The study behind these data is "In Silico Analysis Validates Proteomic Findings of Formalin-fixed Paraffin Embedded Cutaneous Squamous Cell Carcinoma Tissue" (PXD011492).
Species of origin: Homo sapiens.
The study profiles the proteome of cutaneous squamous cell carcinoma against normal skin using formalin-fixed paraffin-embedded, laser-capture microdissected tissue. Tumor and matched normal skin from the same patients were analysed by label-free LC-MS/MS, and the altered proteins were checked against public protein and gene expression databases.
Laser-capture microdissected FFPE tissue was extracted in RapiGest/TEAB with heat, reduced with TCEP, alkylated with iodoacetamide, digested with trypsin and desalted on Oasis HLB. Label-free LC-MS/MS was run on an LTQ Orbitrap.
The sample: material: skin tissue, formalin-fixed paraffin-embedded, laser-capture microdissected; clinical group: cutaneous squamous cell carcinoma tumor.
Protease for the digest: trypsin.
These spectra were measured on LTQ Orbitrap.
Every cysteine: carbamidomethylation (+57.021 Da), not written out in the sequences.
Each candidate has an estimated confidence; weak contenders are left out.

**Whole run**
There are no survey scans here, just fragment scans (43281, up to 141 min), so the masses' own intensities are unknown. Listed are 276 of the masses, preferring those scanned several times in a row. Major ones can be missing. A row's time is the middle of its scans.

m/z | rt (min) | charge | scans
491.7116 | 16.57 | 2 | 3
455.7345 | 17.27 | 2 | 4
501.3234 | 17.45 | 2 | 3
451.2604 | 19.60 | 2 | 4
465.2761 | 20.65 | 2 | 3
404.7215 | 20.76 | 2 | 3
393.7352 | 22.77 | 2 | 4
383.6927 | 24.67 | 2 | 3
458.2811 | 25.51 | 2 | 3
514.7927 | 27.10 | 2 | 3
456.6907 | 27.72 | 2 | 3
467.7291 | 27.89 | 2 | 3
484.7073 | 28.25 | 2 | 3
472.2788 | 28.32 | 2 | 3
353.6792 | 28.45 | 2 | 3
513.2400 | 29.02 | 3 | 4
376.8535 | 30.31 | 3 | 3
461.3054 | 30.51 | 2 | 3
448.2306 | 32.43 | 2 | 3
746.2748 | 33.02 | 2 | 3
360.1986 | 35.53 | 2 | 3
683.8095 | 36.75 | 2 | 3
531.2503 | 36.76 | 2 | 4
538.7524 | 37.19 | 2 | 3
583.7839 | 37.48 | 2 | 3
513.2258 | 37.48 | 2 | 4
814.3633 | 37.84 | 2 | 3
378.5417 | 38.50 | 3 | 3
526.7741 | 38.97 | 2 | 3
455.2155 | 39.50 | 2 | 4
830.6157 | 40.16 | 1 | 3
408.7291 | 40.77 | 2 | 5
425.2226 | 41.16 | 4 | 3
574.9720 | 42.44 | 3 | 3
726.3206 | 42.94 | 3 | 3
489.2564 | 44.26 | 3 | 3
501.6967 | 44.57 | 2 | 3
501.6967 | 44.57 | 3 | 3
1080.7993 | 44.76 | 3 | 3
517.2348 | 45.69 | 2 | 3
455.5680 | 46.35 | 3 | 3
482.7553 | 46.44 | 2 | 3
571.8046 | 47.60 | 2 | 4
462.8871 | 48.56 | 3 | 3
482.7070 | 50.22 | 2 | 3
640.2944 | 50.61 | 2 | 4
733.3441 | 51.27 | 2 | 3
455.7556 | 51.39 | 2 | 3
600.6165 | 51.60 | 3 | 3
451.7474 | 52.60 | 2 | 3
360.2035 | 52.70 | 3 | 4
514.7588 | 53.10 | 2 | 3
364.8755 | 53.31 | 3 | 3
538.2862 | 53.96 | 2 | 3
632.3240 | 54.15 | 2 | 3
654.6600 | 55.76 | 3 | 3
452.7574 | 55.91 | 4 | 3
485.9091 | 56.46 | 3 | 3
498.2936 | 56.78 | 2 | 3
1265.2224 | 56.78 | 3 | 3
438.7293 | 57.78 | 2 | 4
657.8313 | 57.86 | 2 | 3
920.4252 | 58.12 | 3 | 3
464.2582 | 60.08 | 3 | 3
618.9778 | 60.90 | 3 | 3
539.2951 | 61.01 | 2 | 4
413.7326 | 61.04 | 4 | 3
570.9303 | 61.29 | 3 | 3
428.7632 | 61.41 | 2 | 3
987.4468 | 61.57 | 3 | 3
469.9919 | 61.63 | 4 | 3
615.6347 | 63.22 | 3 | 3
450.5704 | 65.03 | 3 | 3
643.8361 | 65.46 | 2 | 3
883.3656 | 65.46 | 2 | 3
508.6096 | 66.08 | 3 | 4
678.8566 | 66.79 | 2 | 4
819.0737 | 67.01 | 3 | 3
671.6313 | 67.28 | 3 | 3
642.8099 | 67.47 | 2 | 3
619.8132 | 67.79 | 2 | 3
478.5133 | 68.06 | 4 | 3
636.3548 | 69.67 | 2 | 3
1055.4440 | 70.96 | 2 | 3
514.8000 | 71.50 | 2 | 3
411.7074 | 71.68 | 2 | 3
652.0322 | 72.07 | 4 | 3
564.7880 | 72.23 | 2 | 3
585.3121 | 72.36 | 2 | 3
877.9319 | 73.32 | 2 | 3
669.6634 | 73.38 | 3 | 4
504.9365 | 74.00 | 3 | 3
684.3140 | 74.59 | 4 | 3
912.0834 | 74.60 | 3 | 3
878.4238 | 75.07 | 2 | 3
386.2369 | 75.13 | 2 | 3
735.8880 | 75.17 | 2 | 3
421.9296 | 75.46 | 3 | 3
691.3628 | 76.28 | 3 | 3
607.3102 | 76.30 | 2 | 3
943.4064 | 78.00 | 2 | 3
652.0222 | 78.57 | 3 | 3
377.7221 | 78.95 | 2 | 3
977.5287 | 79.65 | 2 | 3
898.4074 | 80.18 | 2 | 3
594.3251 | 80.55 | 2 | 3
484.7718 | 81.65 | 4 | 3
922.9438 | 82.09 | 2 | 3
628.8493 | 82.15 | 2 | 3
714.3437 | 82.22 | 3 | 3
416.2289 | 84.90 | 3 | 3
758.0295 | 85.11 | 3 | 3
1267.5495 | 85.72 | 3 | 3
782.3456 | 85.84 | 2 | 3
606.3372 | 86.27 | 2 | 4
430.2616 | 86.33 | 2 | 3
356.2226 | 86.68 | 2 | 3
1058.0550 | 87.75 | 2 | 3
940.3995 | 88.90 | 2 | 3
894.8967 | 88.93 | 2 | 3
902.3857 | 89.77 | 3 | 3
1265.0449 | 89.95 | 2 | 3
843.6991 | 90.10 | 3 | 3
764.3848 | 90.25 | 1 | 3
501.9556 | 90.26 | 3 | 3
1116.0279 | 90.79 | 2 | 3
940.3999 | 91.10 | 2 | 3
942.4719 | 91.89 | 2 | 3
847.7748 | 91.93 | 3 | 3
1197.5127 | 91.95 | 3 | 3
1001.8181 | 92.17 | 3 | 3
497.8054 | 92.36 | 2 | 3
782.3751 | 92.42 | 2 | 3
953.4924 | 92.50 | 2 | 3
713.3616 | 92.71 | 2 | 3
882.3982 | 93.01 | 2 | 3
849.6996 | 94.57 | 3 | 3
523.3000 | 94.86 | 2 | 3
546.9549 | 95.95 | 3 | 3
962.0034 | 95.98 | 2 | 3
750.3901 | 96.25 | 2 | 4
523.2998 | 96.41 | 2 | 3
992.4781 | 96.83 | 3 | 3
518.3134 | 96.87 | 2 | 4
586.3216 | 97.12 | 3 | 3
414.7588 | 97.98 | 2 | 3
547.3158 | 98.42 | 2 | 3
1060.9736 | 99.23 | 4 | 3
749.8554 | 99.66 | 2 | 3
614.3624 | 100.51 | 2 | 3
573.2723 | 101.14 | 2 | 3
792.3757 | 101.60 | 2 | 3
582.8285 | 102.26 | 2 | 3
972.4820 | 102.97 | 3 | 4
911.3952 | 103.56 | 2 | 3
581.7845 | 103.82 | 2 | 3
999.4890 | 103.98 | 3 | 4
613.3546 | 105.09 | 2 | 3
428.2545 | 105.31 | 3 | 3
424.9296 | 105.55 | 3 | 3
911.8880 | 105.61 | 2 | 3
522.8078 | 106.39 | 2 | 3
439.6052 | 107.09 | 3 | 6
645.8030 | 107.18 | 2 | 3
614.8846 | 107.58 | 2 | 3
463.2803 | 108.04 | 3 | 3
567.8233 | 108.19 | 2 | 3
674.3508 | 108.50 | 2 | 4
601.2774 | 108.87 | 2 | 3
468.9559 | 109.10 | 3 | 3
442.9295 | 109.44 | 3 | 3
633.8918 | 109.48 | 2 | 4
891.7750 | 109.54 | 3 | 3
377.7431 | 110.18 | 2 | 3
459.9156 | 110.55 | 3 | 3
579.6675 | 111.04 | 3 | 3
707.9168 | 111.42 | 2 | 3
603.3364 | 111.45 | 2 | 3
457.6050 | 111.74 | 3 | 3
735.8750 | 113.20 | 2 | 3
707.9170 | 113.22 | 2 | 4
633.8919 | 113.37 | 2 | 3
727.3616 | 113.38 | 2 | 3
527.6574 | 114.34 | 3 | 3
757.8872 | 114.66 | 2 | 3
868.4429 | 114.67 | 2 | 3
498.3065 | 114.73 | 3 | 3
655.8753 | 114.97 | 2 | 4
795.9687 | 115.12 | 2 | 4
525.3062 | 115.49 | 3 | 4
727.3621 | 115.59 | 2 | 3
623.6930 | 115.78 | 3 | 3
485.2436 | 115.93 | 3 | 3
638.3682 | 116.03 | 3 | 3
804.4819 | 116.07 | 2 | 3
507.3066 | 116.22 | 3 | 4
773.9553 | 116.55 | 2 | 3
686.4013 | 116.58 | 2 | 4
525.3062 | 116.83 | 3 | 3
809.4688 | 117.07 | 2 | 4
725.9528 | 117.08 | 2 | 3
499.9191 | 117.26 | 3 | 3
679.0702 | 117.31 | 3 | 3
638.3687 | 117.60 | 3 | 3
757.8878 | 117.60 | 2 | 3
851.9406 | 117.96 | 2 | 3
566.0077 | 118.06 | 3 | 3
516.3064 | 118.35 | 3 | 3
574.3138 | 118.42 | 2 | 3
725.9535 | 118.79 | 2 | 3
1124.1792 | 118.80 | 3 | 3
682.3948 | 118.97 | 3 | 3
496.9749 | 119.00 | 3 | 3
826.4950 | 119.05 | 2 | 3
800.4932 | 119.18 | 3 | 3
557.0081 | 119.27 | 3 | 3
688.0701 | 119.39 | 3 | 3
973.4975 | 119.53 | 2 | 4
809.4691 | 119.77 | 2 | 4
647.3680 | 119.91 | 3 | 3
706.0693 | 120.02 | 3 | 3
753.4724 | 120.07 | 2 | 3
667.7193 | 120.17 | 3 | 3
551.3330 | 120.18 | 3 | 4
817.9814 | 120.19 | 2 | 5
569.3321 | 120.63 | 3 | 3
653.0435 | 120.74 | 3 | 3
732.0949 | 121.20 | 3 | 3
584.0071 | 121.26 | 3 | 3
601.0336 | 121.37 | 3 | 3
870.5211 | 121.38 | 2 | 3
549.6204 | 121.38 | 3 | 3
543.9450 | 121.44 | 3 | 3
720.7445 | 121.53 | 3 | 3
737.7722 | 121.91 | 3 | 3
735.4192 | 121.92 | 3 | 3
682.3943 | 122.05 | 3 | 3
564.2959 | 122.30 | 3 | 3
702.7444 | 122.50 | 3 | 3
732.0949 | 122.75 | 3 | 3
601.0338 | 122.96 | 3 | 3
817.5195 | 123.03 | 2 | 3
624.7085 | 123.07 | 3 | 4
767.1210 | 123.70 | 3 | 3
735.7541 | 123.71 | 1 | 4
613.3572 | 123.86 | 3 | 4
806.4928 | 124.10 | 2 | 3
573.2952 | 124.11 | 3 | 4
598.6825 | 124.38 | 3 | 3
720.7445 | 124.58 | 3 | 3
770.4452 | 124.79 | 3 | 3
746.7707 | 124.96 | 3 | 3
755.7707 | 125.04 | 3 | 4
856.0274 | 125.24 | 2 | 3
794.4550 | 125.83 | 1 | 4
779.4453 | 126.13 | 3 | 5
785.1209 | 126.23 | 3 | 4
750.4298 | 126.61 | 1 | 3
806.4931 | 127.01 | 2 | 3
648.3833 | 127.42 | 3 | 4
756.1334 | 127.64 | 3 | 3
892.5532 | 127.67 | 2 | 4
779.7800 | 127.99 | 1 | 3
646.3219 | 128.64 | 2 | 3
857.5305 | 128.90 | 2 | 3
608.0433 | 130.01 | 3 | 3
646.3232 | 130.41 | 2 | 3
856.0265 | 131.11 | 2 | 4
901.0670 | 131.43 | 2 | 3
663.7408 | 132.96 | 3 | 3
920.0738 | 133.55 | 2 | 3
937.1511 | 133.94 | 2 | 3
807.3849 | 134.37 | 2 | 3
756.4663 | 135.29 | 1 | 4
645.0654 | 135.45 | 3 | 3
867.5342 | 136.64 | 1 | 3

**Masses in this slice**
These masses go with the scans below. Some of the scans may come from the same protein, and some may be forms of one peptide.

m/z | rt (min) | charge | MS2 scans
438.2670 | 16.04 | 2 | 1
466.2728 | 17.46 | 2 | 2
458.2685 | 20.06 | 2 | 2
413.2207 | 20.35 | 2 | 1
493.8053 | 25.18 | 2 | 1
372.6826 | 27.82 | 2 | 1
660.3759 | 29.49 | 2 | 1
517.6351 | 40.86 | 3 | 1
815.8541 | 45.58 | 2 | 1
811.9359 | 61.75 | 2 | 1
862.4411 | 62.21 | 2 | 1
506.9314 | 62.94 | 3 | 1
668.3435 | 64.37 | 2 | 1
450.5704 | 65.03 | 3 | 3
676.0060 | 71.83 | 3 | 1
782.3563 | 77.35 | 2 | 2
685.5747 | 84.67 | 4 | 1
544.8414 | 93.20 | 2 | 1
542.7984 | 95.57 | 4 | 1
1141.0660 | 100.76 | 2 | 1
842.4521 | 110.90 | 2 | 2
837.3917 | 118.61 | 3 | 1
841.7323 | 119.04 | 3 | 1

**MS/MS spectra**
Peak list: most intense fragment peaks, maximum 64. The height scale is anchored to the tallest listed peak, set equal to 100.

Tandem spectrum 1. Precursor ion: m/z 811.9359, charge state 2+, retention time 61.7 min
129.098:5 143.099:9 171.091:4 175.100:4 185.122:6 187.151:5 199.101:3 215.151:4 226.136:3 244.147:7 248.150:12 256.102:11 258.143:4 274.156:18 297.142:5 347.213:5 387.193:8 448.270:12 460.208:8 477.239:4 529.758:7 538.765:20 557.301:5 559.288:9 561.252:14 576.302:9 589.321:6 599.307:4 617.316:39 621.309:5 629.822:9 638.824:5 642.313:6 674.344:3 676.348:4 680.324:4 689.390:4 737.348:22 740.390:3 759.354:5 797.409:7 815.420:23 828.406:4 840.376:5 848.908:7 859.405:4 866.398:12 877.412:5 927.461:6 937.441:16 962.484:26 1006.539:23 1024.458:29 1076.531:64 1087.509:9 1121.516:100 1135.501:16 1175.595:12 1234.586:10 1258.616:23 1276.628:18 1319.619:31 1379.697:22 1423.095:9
Matched peaks: 448.270: y_4, 1006.539: y_9, 1379.697: y_14, 617.316: b_7, 815.420: b_9 +PT, 962.484: b_10 +F, 1076.531: b_11 +N, 538.765: b_11++, 1175.595: b_12 +V, 1276.628: b_13 +T, 638.824: b_13++, 559.288: y_11-NH3++, 599.307: b_7-H2O, 797.409: b_9-H2O, 529.758: b_11-H2O++, 1258.616: b_13-H2O, 629.822: b_13-H2O++, 589.321: a_7
Proposed peptides:
  TK(+14.02)STGGAPTFNVTVTK	0.40
  another sequence or form	0.60

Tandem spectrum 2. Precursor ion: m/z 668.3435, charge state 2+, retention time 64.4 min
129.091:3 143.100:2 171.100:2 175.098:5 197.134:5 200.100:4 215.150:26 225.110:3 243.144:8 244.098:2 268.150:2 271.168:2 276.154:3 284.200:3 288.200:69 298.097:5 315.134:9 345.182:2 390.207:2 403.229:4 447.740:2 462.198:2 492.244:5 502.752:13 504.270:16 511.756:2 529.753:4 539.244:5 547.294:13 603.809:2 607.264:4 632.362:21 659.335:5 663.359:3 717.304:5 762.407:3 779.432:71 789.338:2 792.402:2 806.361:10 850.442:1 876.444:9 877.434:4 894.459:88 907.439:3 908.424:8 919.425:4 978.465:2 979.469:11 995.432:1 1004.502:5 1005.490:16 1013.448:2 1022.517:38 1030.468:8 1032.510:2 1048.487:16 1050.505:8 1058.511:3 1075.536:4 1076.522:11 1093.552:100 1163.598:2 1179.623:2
Matched peaks: 288.200: y_2 +LR, 403.229: y_3 +D, 504.270: y_4 +T, 632.362: y_5 +K, 779.432: y_6 +F, 894.459: y_7 +D, 447.740: y_7++, 1022.517: y_8 +Q, 511.756: y_8++, 1093.552: y_9 +A, 1048.487: b_9, 762.407: y_6-NH3, 876.444: y_7-H2O, 877.434: y_7-NH3, 1004.502: y_8-H2O, 1005.490: y_8-NH3, 502.752: y_8-H2O++, 1075.536: y_9-H2O, 1076.522: y_9-NH3, 539.244: b_5-H2O, 1030.468: b_9-H2O, 659.335: precursor-H2O++, 200.100: internal AQ, 492.244: internal DFKT
Proposed peptides:
  EIAQDFKTDLR	0.99

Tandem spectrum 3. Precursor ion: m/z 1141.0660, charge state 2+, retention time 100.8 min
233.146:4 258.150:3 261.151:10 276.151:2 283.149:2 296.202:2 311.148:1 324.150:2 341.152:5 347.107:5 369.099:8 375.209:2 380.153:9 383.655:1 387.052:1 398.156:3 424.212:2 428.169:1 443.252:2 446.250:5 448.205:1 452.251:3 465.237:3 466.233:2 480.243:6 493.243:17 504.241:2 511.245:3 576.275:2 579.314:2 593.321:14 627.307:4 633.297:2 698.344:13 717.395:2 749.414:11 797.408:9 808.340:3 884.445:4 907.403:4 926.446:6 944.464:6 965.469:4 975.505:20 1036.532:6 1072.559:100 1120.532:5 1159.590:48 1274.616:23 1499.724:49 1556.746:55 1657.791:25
Matched peaks: 276.151: y_2 +EK, 593.321: y_5 +FAV, 749.414: y_7 +GV, 975.505: y_9 +PE, 1072.559: y_10 +P, 1159.590: y_11 +S, 1274.616: y_12 +D, 1499.724: y_15 +PGA, 1556.746: y_16 +G, 1657.791: y_17 +T, 511.245: b_4, 493.243: b_4-H2O, 324.150: internal PPE, 480.243: internal PPEGV, 627.307: internal PPEGVF
Proposed peptides:
  IFYSITGPGADSPPEGVFAVEK	0.99

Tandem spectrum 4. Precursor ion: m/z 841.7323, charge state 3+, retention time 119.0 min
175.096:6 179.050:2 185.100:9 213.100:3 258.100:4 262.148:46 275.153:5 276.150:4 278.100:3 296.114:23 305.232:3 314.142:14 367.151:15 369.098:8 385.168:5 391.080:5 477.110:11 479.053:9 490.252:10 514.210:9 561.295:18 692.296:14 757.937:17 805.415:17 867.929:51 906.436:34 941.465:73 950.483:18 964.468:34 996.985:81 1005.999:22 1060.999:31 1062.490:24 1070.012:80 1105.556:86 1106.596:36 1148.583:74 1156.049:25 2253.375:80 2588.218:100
Matched peaks: 262.148: y_2 +SR, 490.252: y_4 +ID, 561.295: y_5 +A, 964.468: y_8 +FQQ, 1106.596: y_9 +K(+14.02), 867.929: y_14++, 941.465: y_15++ +F, 1070.012: y_17++ +EQ, 1156.049: y_19++ +TA, 385.168: b_4, 514.210: b_5 +E, 996.985: y_16-NH3++, 1060.999: y_17-H2O++
Proposed peptides:
  DPTAEQFQEELEK(+14.02)FQQAIDSR	0.85
  another sequence or form	0.15

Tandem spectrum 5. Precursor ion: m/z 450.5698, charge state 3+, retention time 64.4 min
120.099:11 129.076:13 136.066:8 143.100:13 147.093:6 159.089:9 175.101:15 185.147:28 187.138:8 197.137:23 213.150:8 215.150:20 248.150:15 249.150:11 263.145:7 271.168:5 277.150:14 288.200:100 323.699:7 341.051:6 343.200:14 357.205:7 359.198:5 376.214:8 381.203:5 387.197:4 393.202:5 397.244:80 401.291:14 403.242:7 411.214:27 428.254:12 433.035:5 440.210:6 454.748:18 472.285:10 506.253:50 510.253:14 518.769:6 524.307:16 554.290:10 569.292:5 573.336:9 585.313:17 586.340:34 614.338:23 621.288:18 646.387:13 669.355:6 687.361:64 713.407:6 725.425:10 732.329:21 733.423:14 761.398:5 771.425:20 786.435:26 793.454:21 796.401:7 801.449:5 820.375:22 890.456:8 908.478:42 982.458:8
Matched peaks: none
Proposed peptides: unassigned

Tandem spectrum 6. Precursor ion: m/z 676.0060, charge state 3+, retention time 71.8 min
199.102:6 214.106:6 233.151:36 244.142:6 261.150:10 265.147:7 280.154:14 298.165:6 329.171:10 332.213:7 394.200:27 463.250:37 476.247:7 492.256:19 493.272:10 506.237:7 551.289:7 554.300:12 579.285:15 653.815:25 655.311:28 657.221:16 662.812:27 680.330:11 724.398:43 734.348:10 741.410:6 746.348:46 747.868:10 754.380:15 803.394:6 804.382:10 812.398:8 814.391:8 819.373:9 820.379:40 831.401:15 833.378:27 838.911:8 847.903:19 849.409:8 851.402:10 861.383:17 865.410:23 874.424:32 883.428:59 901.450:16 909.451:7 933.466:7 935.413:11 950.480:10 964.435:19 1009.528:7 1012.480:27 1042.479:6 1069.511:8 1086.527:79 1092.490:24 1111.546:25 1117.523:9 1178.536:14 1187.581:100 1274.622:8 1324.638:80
Matched peaks: 492.256: y_4, 655.311: y_5 +Y, 754.380: y_6 +V, 901.450: y_7 +F, 1086.527: y_9 +GQ, 1187.581: y_10 +T, 1324.638: y_11 +H, 662.812: y_11++, 747.868: y_13++ +GI, 812.398: y_14++ +E, 883.428: y_16++ +AA, 847.903: b_15++, 1012.480: y_8-NH3, 1069.511: y_9-NH3, 653.815: y_11-H2O++, 803.394: y_14-H2O++, 874.424: y_16-H2O++, 838.911: b_15-H2O++
Proposed peptides:
  FIAAEGIHTGQFVYCGKK	0.99

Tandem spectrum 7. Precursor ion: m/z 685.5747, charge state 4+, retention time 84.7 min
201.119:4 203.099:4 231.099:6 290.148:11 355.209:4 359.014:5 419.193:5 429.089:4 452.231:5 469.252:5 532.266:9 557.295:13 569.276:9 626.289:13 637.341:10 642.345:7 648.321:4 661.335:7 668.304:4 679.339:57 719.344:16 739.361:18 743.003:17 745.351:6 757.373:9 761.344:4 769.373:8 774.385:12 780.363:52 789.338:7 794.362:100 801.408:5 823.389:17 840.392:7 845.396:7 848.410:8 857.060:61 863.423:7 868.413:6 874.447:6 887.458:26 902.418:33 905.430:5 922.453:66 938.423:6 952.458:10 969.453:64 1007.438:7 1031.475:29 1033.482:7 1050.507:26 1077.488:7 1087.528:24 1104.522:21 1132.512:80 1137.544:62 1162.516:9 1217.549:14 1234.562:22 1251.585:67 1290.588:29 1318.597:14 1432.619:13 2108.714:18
Matched peaks: 290.148: y_2 +DR, 419.193: y_3 +E, 532.266: y_4 +L, 679.339: y_5 +F, 794.362: y_6 +D, 922.453: y_7 +K, 1050.507: y_8 +Q, 1137.544: y_9 +S, 569.276: y_9++, 1251.585: y_10 +N, 626.289: y_10++, 719.344: y_11++ +W, 780.363: y_19+++, 1234.562: y_20++ +E, 823.389: y_20+++, 857.060: y_21+++ +T, 845.396: b_15++, 1104.522: b_19++, 774.385: b_20+++ +L, 661.335: y_5-H2O, 905.430: y_7-NH3, 1033.482: y_8-NH3, 355.209: b_7-H2O++
Proposed peptides:
  AVTELGRPDAEYWNSQKDFLEDR	0.99

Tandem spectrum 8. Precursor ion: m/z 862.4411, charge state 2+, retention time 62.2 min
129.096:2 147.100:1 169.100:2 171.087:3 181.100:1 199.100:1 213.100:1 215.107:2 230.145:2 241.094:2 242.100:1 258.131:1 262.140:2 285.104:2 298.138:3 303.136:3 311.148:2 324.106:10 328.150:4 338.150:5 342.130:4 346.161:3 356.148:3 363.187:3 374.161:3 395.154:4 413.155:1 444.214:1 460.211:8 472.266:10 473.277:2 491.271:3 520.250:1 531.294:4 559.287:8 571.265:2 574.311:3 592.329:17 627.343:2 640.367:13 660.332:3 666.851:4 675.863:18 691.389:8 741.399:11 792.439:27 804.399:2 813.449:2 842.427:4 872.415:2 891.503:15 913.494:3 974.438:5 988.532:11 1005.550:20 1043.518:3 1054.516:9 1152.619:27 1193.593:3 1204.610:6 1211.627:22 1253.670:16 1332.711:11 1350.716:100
Matched peaks: 262.140: y_2 +DK, 363.187: y_3 +T, 491.271: y_4 +K, 592.329: y_5 +T, 691.389: y_6 +V, 792.439: y_7 +T, 891.503: y_8 +V, 1005.550: y_9 +N, 1152.619: y_10 +F, 1253.670: y_11 +T, 627.343: y_11++, 1350.716: y_12 +P, 675.863: y_12++, 374.161: b_5, 346.161: y_3-NH3, 473.277: y_4-H2O, 574.311: y_5-H2O, 988.532: y_9-NH3, 1332.711: y_12-H2O, 666.851: y_12-H2O++, 356.148: b_5-H2O, 559.287: internal PTFNV, 660.332: internal PTFNVT
Proposed peptides:
  STGGAPTFNVTVTKTDK	0.99

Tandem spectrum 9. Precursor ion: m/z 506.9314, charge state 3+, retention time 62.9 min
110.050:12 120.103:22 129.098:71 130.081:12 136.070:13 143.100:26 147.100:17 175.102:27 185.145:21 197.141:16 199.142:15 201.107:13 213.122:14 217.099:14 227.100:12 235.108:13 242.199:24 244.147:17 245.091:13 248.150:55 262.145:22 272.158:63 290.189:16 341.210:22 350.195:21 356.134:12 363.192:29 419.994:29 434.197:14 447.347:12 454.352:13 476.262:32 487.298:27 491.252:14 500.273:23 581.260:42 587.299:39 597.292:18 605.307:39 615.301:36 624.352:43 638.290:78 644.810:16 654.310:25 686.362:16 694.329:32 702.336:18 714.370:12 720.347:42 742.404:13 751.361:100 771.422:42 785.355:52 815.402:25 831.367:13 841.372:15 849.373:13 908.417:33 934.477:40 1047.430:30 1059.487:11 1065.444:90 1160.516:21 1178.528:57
Matched peaks: 476.262: y_4, 605.307: y_5 +E, 849.373: y_7 +ED, 1065.444: y_9 +SE, 1178.528: y_10 +I, 587.299: y_5-H2O, 831.367: y_7-H2O, 1047.430: y_9-H2O, 1160.516: y_10-H2O, 581.260: y_10-NH3++, 644.810: y_11-H2O++
Proposed peptides:
  VLKISEEDELDTK	0.99

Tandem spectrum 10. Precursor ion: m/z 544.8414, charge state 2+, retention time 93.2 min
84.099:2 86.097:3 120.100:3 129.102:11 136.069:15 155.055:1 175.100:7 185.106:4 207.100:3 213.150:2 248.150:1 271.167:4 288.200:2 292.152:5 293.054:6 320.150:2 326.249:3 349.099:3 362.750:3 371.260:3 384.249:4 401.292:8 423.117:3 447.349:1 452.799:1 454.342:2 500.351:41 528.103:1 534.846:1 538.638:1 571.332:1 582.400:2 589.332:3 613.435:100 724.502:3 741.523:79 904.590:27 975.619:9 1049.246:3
Matched peaks: 288.200: y_2 +IR, 500.351: y_4 +VL, 613.435: y_5 +L, 741.523: y_6 +K, 904.590: y_7 +Y, 452.799: y_7++, 975.619: y_8 +A, 589.332: b_5, 724.502: y_6-NH3, 362.750: y_6-NH3++, 86.097: immonium L/I
Proposed peptides:
  (+42.01)-AAYKLVLIR	0.99

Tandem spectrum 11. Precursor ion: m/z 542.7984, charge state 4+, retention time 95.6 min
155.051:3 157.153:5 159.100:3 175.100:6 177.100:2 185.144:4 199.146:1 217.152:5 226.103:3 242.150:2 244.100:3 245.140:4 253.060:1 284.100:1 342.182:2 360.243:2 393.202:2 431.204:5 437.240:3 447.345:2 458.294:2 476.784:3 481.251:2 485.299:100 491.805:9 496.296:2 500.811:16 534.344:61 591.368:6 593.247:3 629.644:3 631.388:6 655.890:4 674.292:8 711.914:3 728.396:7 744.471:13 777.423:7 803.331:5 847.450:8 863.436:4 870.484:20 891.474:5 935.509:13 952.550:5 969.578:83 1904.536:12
Matched peaks: 245.140: y_4++, 631.388: y_5 +K(+14.02), 744.471: y_6 +I, 969.578: y_8 +PQ, 485.299: y_8++, 591.368: y_10++ +IV, 655.890: y_11++ +E, 777.423: y_13++ +NE, 870.484: y_14++ +W, 952.550: y_8-NH3, 476.784: y_8-NH3++, 711.914: y_12-NH3++, 935.509: y_15-NH3++, 242.150: internal QI, 431.204: internal PFW, 674.292: internal PFWNE, 803.331: internal PFWNEE
Proposed peptides:
  ALPFWNEEIVPQIK(+14.02)EGKR	0.30
  ALPFWNEEIVPQIKEGK(+14.02)R	0.05
  another sequence or form	0.65

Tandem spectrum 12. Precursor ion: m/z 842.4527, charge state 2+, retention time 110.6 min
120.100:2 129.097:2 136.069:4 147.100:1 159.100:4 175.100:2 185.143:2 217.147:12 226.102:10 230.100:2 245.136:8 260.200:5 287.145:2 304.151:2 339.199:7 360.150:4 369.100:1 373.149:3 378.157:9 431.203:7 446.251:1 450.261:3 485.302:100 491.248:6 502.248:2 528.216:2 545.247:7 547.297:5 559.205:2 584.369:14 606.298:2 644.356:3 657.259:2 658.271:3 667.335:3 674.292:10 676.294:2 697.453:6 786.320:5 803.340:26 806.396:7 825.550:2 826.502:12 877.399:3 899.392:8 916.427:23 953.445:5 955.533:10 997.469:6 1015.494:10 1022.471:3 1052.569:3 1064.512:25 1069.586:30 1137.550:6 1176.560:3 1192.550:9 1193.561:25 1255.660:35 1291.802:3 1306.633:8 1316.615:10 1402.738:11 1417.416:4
Matched peaks: 260.200: y_2 +IK, 485.302: y_4 +PQ, 584.369: y_5 +V, 697.453: y_6 +I, 826.502: y_7 +E, 955.533: y_8 +E, 1069.586: y_9 +N, 1255.660: y_10 +W, 1402.738: y_11 +F, 1052.569: y_9-NH3, 339.199: internal PQI, 431.203: internal PFW, 545.247: internal PFWN, 674.292: internal PFWNE
Proposed peptides:
  ALPFWNEEIVPQIK	0.99

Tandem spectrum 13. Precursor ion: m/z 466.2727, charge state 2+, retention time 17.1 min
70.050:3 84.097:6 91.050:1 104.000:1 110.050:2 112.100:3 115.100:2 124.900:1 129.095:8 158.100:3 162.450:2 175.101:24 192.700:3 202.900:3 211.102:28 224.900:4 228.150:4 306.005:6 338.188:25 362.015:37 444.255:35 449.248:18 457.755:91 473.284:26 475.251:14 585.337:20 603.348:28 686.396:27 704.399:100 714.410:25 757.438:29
Matched peaks: 603.348: y_5, 704.399: y_6 +T, 228.150: b_2 +AR, 585.337: b_5 +TKQ, 686.396: b_6 +T, 757.438: b_7 +A, 457.755: precursor-NH3++
Proposed peptides:
  ARTKQTAR	0.95

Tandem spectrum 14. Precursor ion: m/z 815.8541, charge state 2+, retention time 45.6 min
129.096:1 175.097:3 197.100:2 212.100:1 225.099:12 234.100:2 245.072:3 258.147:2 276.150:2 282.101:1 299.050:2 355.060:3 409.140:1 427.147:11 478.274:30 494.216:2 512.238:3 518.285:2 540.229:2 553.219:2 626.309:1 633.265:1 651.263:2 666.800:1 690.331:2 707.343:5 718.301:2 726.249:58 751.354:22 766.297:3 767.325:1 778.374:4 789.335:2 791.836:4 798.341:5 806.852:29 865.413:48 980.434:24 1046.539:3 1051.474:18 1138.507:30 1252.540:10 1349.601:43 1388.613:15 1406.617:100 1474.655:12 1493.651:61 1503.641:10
Matched peaks: 478.274: y_4, 707.343: y_6 +ND, 778.374: y_7 +A, 865.413: y_8 +S, 980.434: y_9 +D, 1051.474: y_10 +A, 1138.507: y_11 +S, 1252.540: y_12 +N, 1349.601: y_13 +P, 1406.617: y_14 +G, 1493.651: y_15 +S, 225.099: b_2 +HS, 766.297: b_8, 666.800: y_13-NH3++, 1388.613: y_14-H2O, 633.265: b_7-H2O, 197.100: a_2, 806.852: precursor-H2O++, 212.100: internal PN
Proposed peptides:
  HSGPNSADSANDGFVR	0.99

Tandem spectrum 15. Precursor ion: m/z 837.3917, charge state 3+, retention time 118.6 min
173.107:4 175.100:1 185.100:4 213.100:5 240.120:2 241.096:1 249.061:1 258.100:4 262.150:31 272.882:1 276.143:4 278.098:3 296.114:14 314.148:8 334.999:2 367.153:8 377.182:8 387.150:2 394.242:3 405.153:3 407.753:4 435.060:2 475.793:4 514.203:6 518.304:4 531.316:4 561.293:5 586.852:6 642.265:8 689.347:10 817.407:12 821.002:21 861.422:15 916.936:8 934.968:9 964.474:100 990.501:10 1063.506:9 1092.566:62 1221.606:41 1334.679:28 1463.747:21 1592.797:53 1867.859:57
Against scan 4, this peptide measures about 13.02 Da lighter. Recurring here: that scan's b_5, y_2, y_5 and y_8. Shifted by that mass, divided by the ion's charge: that scan's y_14++ to 861.422, y_15++ to 934.968, y_17++ to 1063.506.
Matched peaks: 262.150: y_2 +SR, 377.182: y_3 +D, 561.293: y_5 +AI, 689.347: y_6 +Q, 817.407: y_7 +Q, 964.474: y_8 +F, 1092.566: y_9 +K, 1221.606: y_10 +E, 1334.679: y_11 +L, 1463.747: y_12 +E, 1592.797: y_13 +E, 861.422: y_14++ +Q(+0.98), 934.968: y_15++ +F, 1063.506: y_17++ +EQ, 514.203: b_5, 642.265: b_6 +Q, 367.153: b_4-H2O
Proposed peptides:
  DPTAEQFQ(+0.98)EELEKFQQAIDSR	0.65
  DPTAEQFQEELEKFQQAIDSR as its M+1 isotope	0.30

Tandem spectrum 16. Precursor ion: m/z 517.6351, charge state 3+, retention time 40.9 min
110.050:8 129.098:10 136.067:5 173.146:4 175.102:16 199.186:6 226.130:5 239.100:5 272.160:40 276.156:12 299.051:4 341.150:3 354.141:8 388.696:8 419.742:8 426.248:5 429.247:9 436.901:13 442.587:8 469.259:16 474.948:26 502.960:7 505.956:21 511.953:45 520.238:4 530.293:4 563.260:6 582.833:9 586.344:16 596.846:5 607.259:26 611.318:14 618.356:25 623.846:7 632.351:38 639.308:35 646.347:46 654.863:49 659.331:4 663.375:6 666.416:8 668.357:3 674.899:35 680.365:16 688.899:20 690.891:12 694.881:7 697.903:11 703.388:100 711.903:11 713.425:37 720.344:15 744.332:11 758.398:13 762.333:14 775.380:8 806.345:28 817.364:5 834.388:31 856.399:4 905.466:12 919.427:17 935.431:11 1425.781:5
Matched peaks: 713.425: y_7, 663.375: y_11++, 442.587: y_11+++, 711.903: y_12++ +P, 419.742: b_6++, 596.846: b_10++, 632.351: b_11++ +A, 688.899: b_12++ +L, 586.344: y_10-NH3++, 654.863: y_11-NH3++, 703.388: y_12-NH3++, 623.846: b_11-NH3++, 511.953: precursor-NH3+++, 272.160: internal TVA
Proposed peptides:
  KPHRYRPGTVALR	0.95

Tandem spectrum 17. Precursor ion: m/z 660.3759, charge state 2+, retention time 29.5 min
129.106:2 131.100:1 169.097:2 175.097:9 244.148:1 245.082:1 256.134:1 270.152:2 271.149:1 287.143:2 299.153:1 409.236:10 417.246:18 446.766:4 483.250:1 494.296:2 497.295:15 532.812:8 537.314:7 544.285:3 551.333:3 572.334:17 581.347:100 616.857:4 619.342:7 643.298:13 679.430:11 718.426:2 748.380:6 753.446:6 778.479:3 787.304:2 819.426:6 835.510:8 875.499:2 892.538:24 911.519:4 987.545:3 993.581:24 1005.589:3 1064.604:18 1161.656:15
Matched peaks: 551.333: y_4, 679.430: y_5 +K, 835.510: y_7 +GV, 892.538: y_8 +G, 446.766: y_8++, 993.581: y_9 +T, 497.295: y_9++, 1064.604: y_10 +A, 532.812: y_10++, 1161.656: y_11 +P, 581.347: y_11++, 616.857: y_12++ +A, 911.519: b_10, 875.499: y_8-NH3, 572.334: y_11-H2O++, 483.250: internal PATGGV
Proposed peptides:
  SAPATGGVKK(+14.02)PHR	0.45
  SAPATGGVK(+14.02)KPHR	0.40

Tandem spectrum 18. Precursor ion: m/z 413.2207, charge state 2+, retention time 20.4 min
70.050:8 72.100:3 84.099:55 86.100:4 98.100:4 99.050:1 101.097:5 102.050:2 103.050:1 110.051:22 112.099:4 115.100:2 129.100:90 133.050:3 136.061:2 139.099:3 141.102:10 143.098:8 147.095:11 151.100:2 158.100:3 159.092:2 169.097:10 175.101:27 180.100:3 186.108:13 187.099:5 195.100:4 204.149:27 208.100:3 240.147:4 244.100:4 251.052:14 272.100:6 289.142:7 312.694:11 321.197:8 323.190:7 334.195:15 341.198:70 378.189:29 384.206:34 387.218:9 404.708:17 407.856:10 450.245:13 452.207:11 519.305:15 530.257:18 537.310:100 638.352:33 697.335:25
Matched peaks: 341.198: y_3 +HGK, 537.310: y_5 +PV, 697.335: y_6 +C, 404.708: precursor-NH3++
Proposed peptides:
  KCPVHGK	0.85
  another sequence or form	0.15

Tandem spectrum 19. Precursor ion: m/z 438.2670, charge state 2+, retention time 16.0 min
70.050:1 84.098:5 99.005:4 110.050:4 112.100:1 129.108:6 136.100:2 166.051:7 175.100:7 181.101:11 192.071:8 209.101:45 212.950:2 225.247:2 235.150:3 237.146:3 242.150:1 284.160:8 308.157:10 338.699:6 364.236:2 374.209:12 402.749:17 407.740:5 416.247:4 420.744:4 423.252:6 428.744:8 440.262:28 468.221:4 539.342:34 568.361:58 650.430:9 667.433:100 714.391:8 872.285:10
Matched peaks: 568.361: y_4, 667.433: y_5 +V, 402.749: y_6++ +H, 209.101: b_2 +AH, 423.252: y_3-NH3
Proposed peptides:
  AHVKHRK	0.80
  another sequence or form	0.20

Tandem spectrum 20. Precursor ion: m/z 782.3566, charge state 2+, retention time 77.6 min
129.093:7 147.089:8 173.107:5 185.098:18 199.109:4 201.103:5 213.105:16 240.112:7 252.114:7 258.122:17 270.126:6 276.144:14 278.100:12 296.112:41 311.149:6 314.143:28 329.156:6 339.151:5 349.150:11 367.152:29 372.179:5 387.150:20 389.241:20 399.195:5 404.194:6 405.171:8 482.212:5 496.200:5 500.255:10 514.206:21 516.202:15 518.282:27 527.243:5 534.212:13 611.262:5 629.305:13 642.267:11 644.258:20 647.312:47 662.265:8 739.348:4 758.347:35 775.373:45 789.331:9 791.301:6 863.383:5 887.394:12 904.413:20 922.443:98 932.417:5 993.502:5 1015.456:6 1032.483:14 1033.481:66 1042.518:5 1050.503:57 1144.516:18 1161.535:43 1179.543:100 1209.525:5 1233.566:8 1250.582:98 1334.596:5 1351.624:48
Matched peaks: 389.241: y_3 +LEK, 518.282: y_4 +E, 647.312: y_5 +E, 775.373: y_6 +Q, 922.443: y_7 +F, 1050.503: y_8 +Q, 1179.543: y_9 +E, 1250.582: y_10 +A, 1351.624: y_11 +T, 514.206: b_5, 642.267: b_6 +Q, 789.331: b_7 +F, 629.305: y_5-H2O, 758.347: y_6-NH3, 1032.483: y_8-H2O, 1033.481: y_8-NH3, 1161.535: y_9-H2O, 1233.566: y_10-NH3, 1334.596: y_11-NH3, 367.152: b_4-H2O, 496.200: b_5-H2O, 387.150: internal QEE, 405.171: internal EQF, 527.243: internal PTAEQ, 534.212: internal FQEE
Proposed peptides:
  DPTAEQFQEELEK	0.99

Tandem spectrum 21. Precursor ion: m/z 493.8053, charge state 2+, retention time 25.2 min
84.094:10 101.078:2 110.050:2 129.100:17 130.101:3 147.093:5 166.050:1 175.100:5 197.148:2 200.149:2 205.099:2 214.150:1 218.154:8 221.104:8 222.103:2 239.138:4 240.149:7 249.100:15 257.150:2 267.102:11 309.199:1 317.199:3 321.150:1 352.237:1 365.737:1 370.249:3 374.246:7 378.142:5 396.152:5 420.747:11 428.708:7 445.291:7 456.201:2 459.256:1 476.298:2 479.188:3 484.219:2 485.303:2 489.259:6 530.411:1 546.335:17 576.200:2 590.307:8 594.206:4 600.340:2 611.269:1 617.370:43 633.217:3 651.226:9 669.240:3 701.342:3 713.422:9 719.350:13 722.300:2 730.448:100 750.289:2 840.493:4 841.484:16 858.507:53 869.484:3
Matched peaks: 317.199: y_3 +AAR, 445.291: y_4 +K, 546.335: y_5 +T, 617.370: y_6 +A, 730.448: y_7 +L, 365.737: y_7++, 858.507: y_8 +Q, 370.249: b_3 +KQL, 600.340: y_6-NH3, 713.422: y_7-NH3, 840.493: y_8-H2O, 841.484: y_8-NH3, 352.237: b_3-H2O, 485.303: precursor-NH3++
Proposed peptides:
  KQLATKAAR	0.99

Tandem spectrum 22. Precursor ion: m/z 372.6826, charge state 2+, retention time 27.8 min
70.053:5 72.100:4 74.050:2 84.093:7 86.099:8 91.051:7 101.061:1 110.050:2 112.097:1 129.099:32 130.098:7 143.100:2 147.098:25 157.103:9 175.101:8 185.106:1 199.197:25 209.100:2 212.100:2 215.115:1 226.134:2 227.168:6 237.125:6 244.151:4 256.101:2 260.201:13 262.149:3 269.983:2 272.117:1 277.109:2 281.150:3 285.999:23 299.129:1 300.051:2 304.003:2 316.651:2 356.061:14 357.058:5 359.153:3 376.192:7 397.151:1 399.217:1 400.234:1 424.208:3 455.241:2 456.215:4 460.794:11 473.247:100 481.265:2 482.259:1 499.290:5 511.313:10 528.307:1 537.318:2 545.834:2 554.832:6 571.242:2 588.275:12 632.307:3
Matched peaks: 262.149: y_2 +SR, 376.192: y_3 +N, 473.247: y_4 +P, 237.125: y_4++, 588.275: y_5 +D, 455.241: y_4-H2O, 456.215: y_4-NH3, 571.242: y_5-NH3
Proposed peptides:
  GVDPNSR	0.95

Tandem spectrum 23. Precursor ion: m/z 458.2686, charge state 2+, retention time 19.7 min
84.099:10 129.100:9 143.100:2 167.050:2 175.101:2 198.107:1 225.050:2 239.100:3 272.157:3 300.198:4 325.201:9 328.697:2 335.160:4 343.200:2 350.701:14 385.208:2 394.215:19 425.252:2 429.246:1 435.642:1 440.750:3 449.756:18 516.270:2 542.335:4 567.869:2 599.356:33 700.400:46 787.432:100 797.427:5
Matched peaks: 542.335: y_5, 599.356: y_6 +G, 700.400: y_7 +T, 787.432: y_8 +S, 449.756: precursor-NH3++
Proposed peptides:
  KSTGGK(+14.02)APR	0.85
  another sequence or form	0.15

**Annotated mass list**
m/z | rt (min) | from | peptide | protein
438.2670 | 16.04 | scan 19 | AHVKHRK (uncertain) | RPL8, if the peptide is right
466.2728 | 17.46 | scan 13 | ARTKQTAR | H3C1 (or a close relative)
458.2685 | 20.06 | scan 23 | KSTGGK(+14.02)APR | H3C1 (or a close relative)
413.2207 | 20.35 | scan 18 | KCPVHGK | TRIM29
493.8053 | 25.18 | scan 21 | KQLATKAAR | H3C1 (or a close relative)
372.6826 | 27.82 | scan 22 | GVDPNSR | JPT1
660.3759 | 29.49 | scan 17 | SAPATGGVKK(+14.02)PHR (site uncertain) | H3C1 (or a close relative)
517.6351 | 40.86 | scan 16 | KPHRYRPGTVALR | H3C1 (or a close relative)
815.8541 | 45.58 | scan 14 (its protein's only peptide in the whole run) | HSGPNSADSANDGFVR | HNRNPF (rests on one peptide)
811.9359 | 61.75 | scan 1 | TK(+14.02)STGGAPTFNVTVTK (only a guess) | PFN1, if the peptide is right
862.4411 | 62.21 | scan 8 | STGGAPTFNVTVTKTDK | PFN1
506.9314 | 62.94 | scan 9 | VLKISEEDELDTK | PEA15
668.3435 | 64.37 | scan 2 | EIAQDFKTDLR | H3C1 (or a close relative)
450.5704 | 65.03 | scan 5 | unlabelled | -
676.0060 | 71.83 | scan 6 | FIAAEGIHTGQFVYCGKK | RPL8
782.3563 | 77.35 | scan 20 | DPTAEQFQEELEK | CASP14
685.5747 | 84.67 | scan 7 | AVTELGRPDAEYWNSQKDFLEDR | HLA-DRB5
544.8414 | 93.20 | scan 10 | (+42.01)-AAYKLVLIR | PGAM1 (or a close relative)
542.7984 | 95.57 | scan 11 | ALPFWNEEIVPQIK(+14.02)EGKR (only a guess) | PGAM1 (or a close relative), if the peptide is right
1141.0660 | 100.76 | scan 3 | IFYSITGPGADSPPEGVFAVEK | CDH3
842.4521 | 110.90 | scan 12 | ALPFWNEEIVPQIK | PGAM1 (or a close relative)
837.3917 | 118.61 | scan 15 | DPTAEQFQ(+0.98)EELEKFQQAIDSR (uncertain) | CASP14
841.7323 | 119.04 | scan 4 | DPTAEQFQEELEK(+14.02)FQQAIDSR | CASP14

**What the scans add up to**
- Scans 2, 13, 16, 17, 21 and 23: 6 peptides of Histone H3.1 (H3C1, P68431). These scans cover residues 2-27, 29-50 and 74-84 of its 136 residues. Each could also come from a close relative.
- Scans 4, 15 and 20: 2 peptides of Caspase-14 (CASP14, P31944). These scans cover residues 55-75 of its 242 residues.
- Scans 10 and 12: 2 peptides of Phosphoglycerate mutase 1 (PGAM1, P18669). These scans cover residues 2-10 and 163-176 of its 254 residues. Each could also come from a close relative. Scan 11 may belong here too.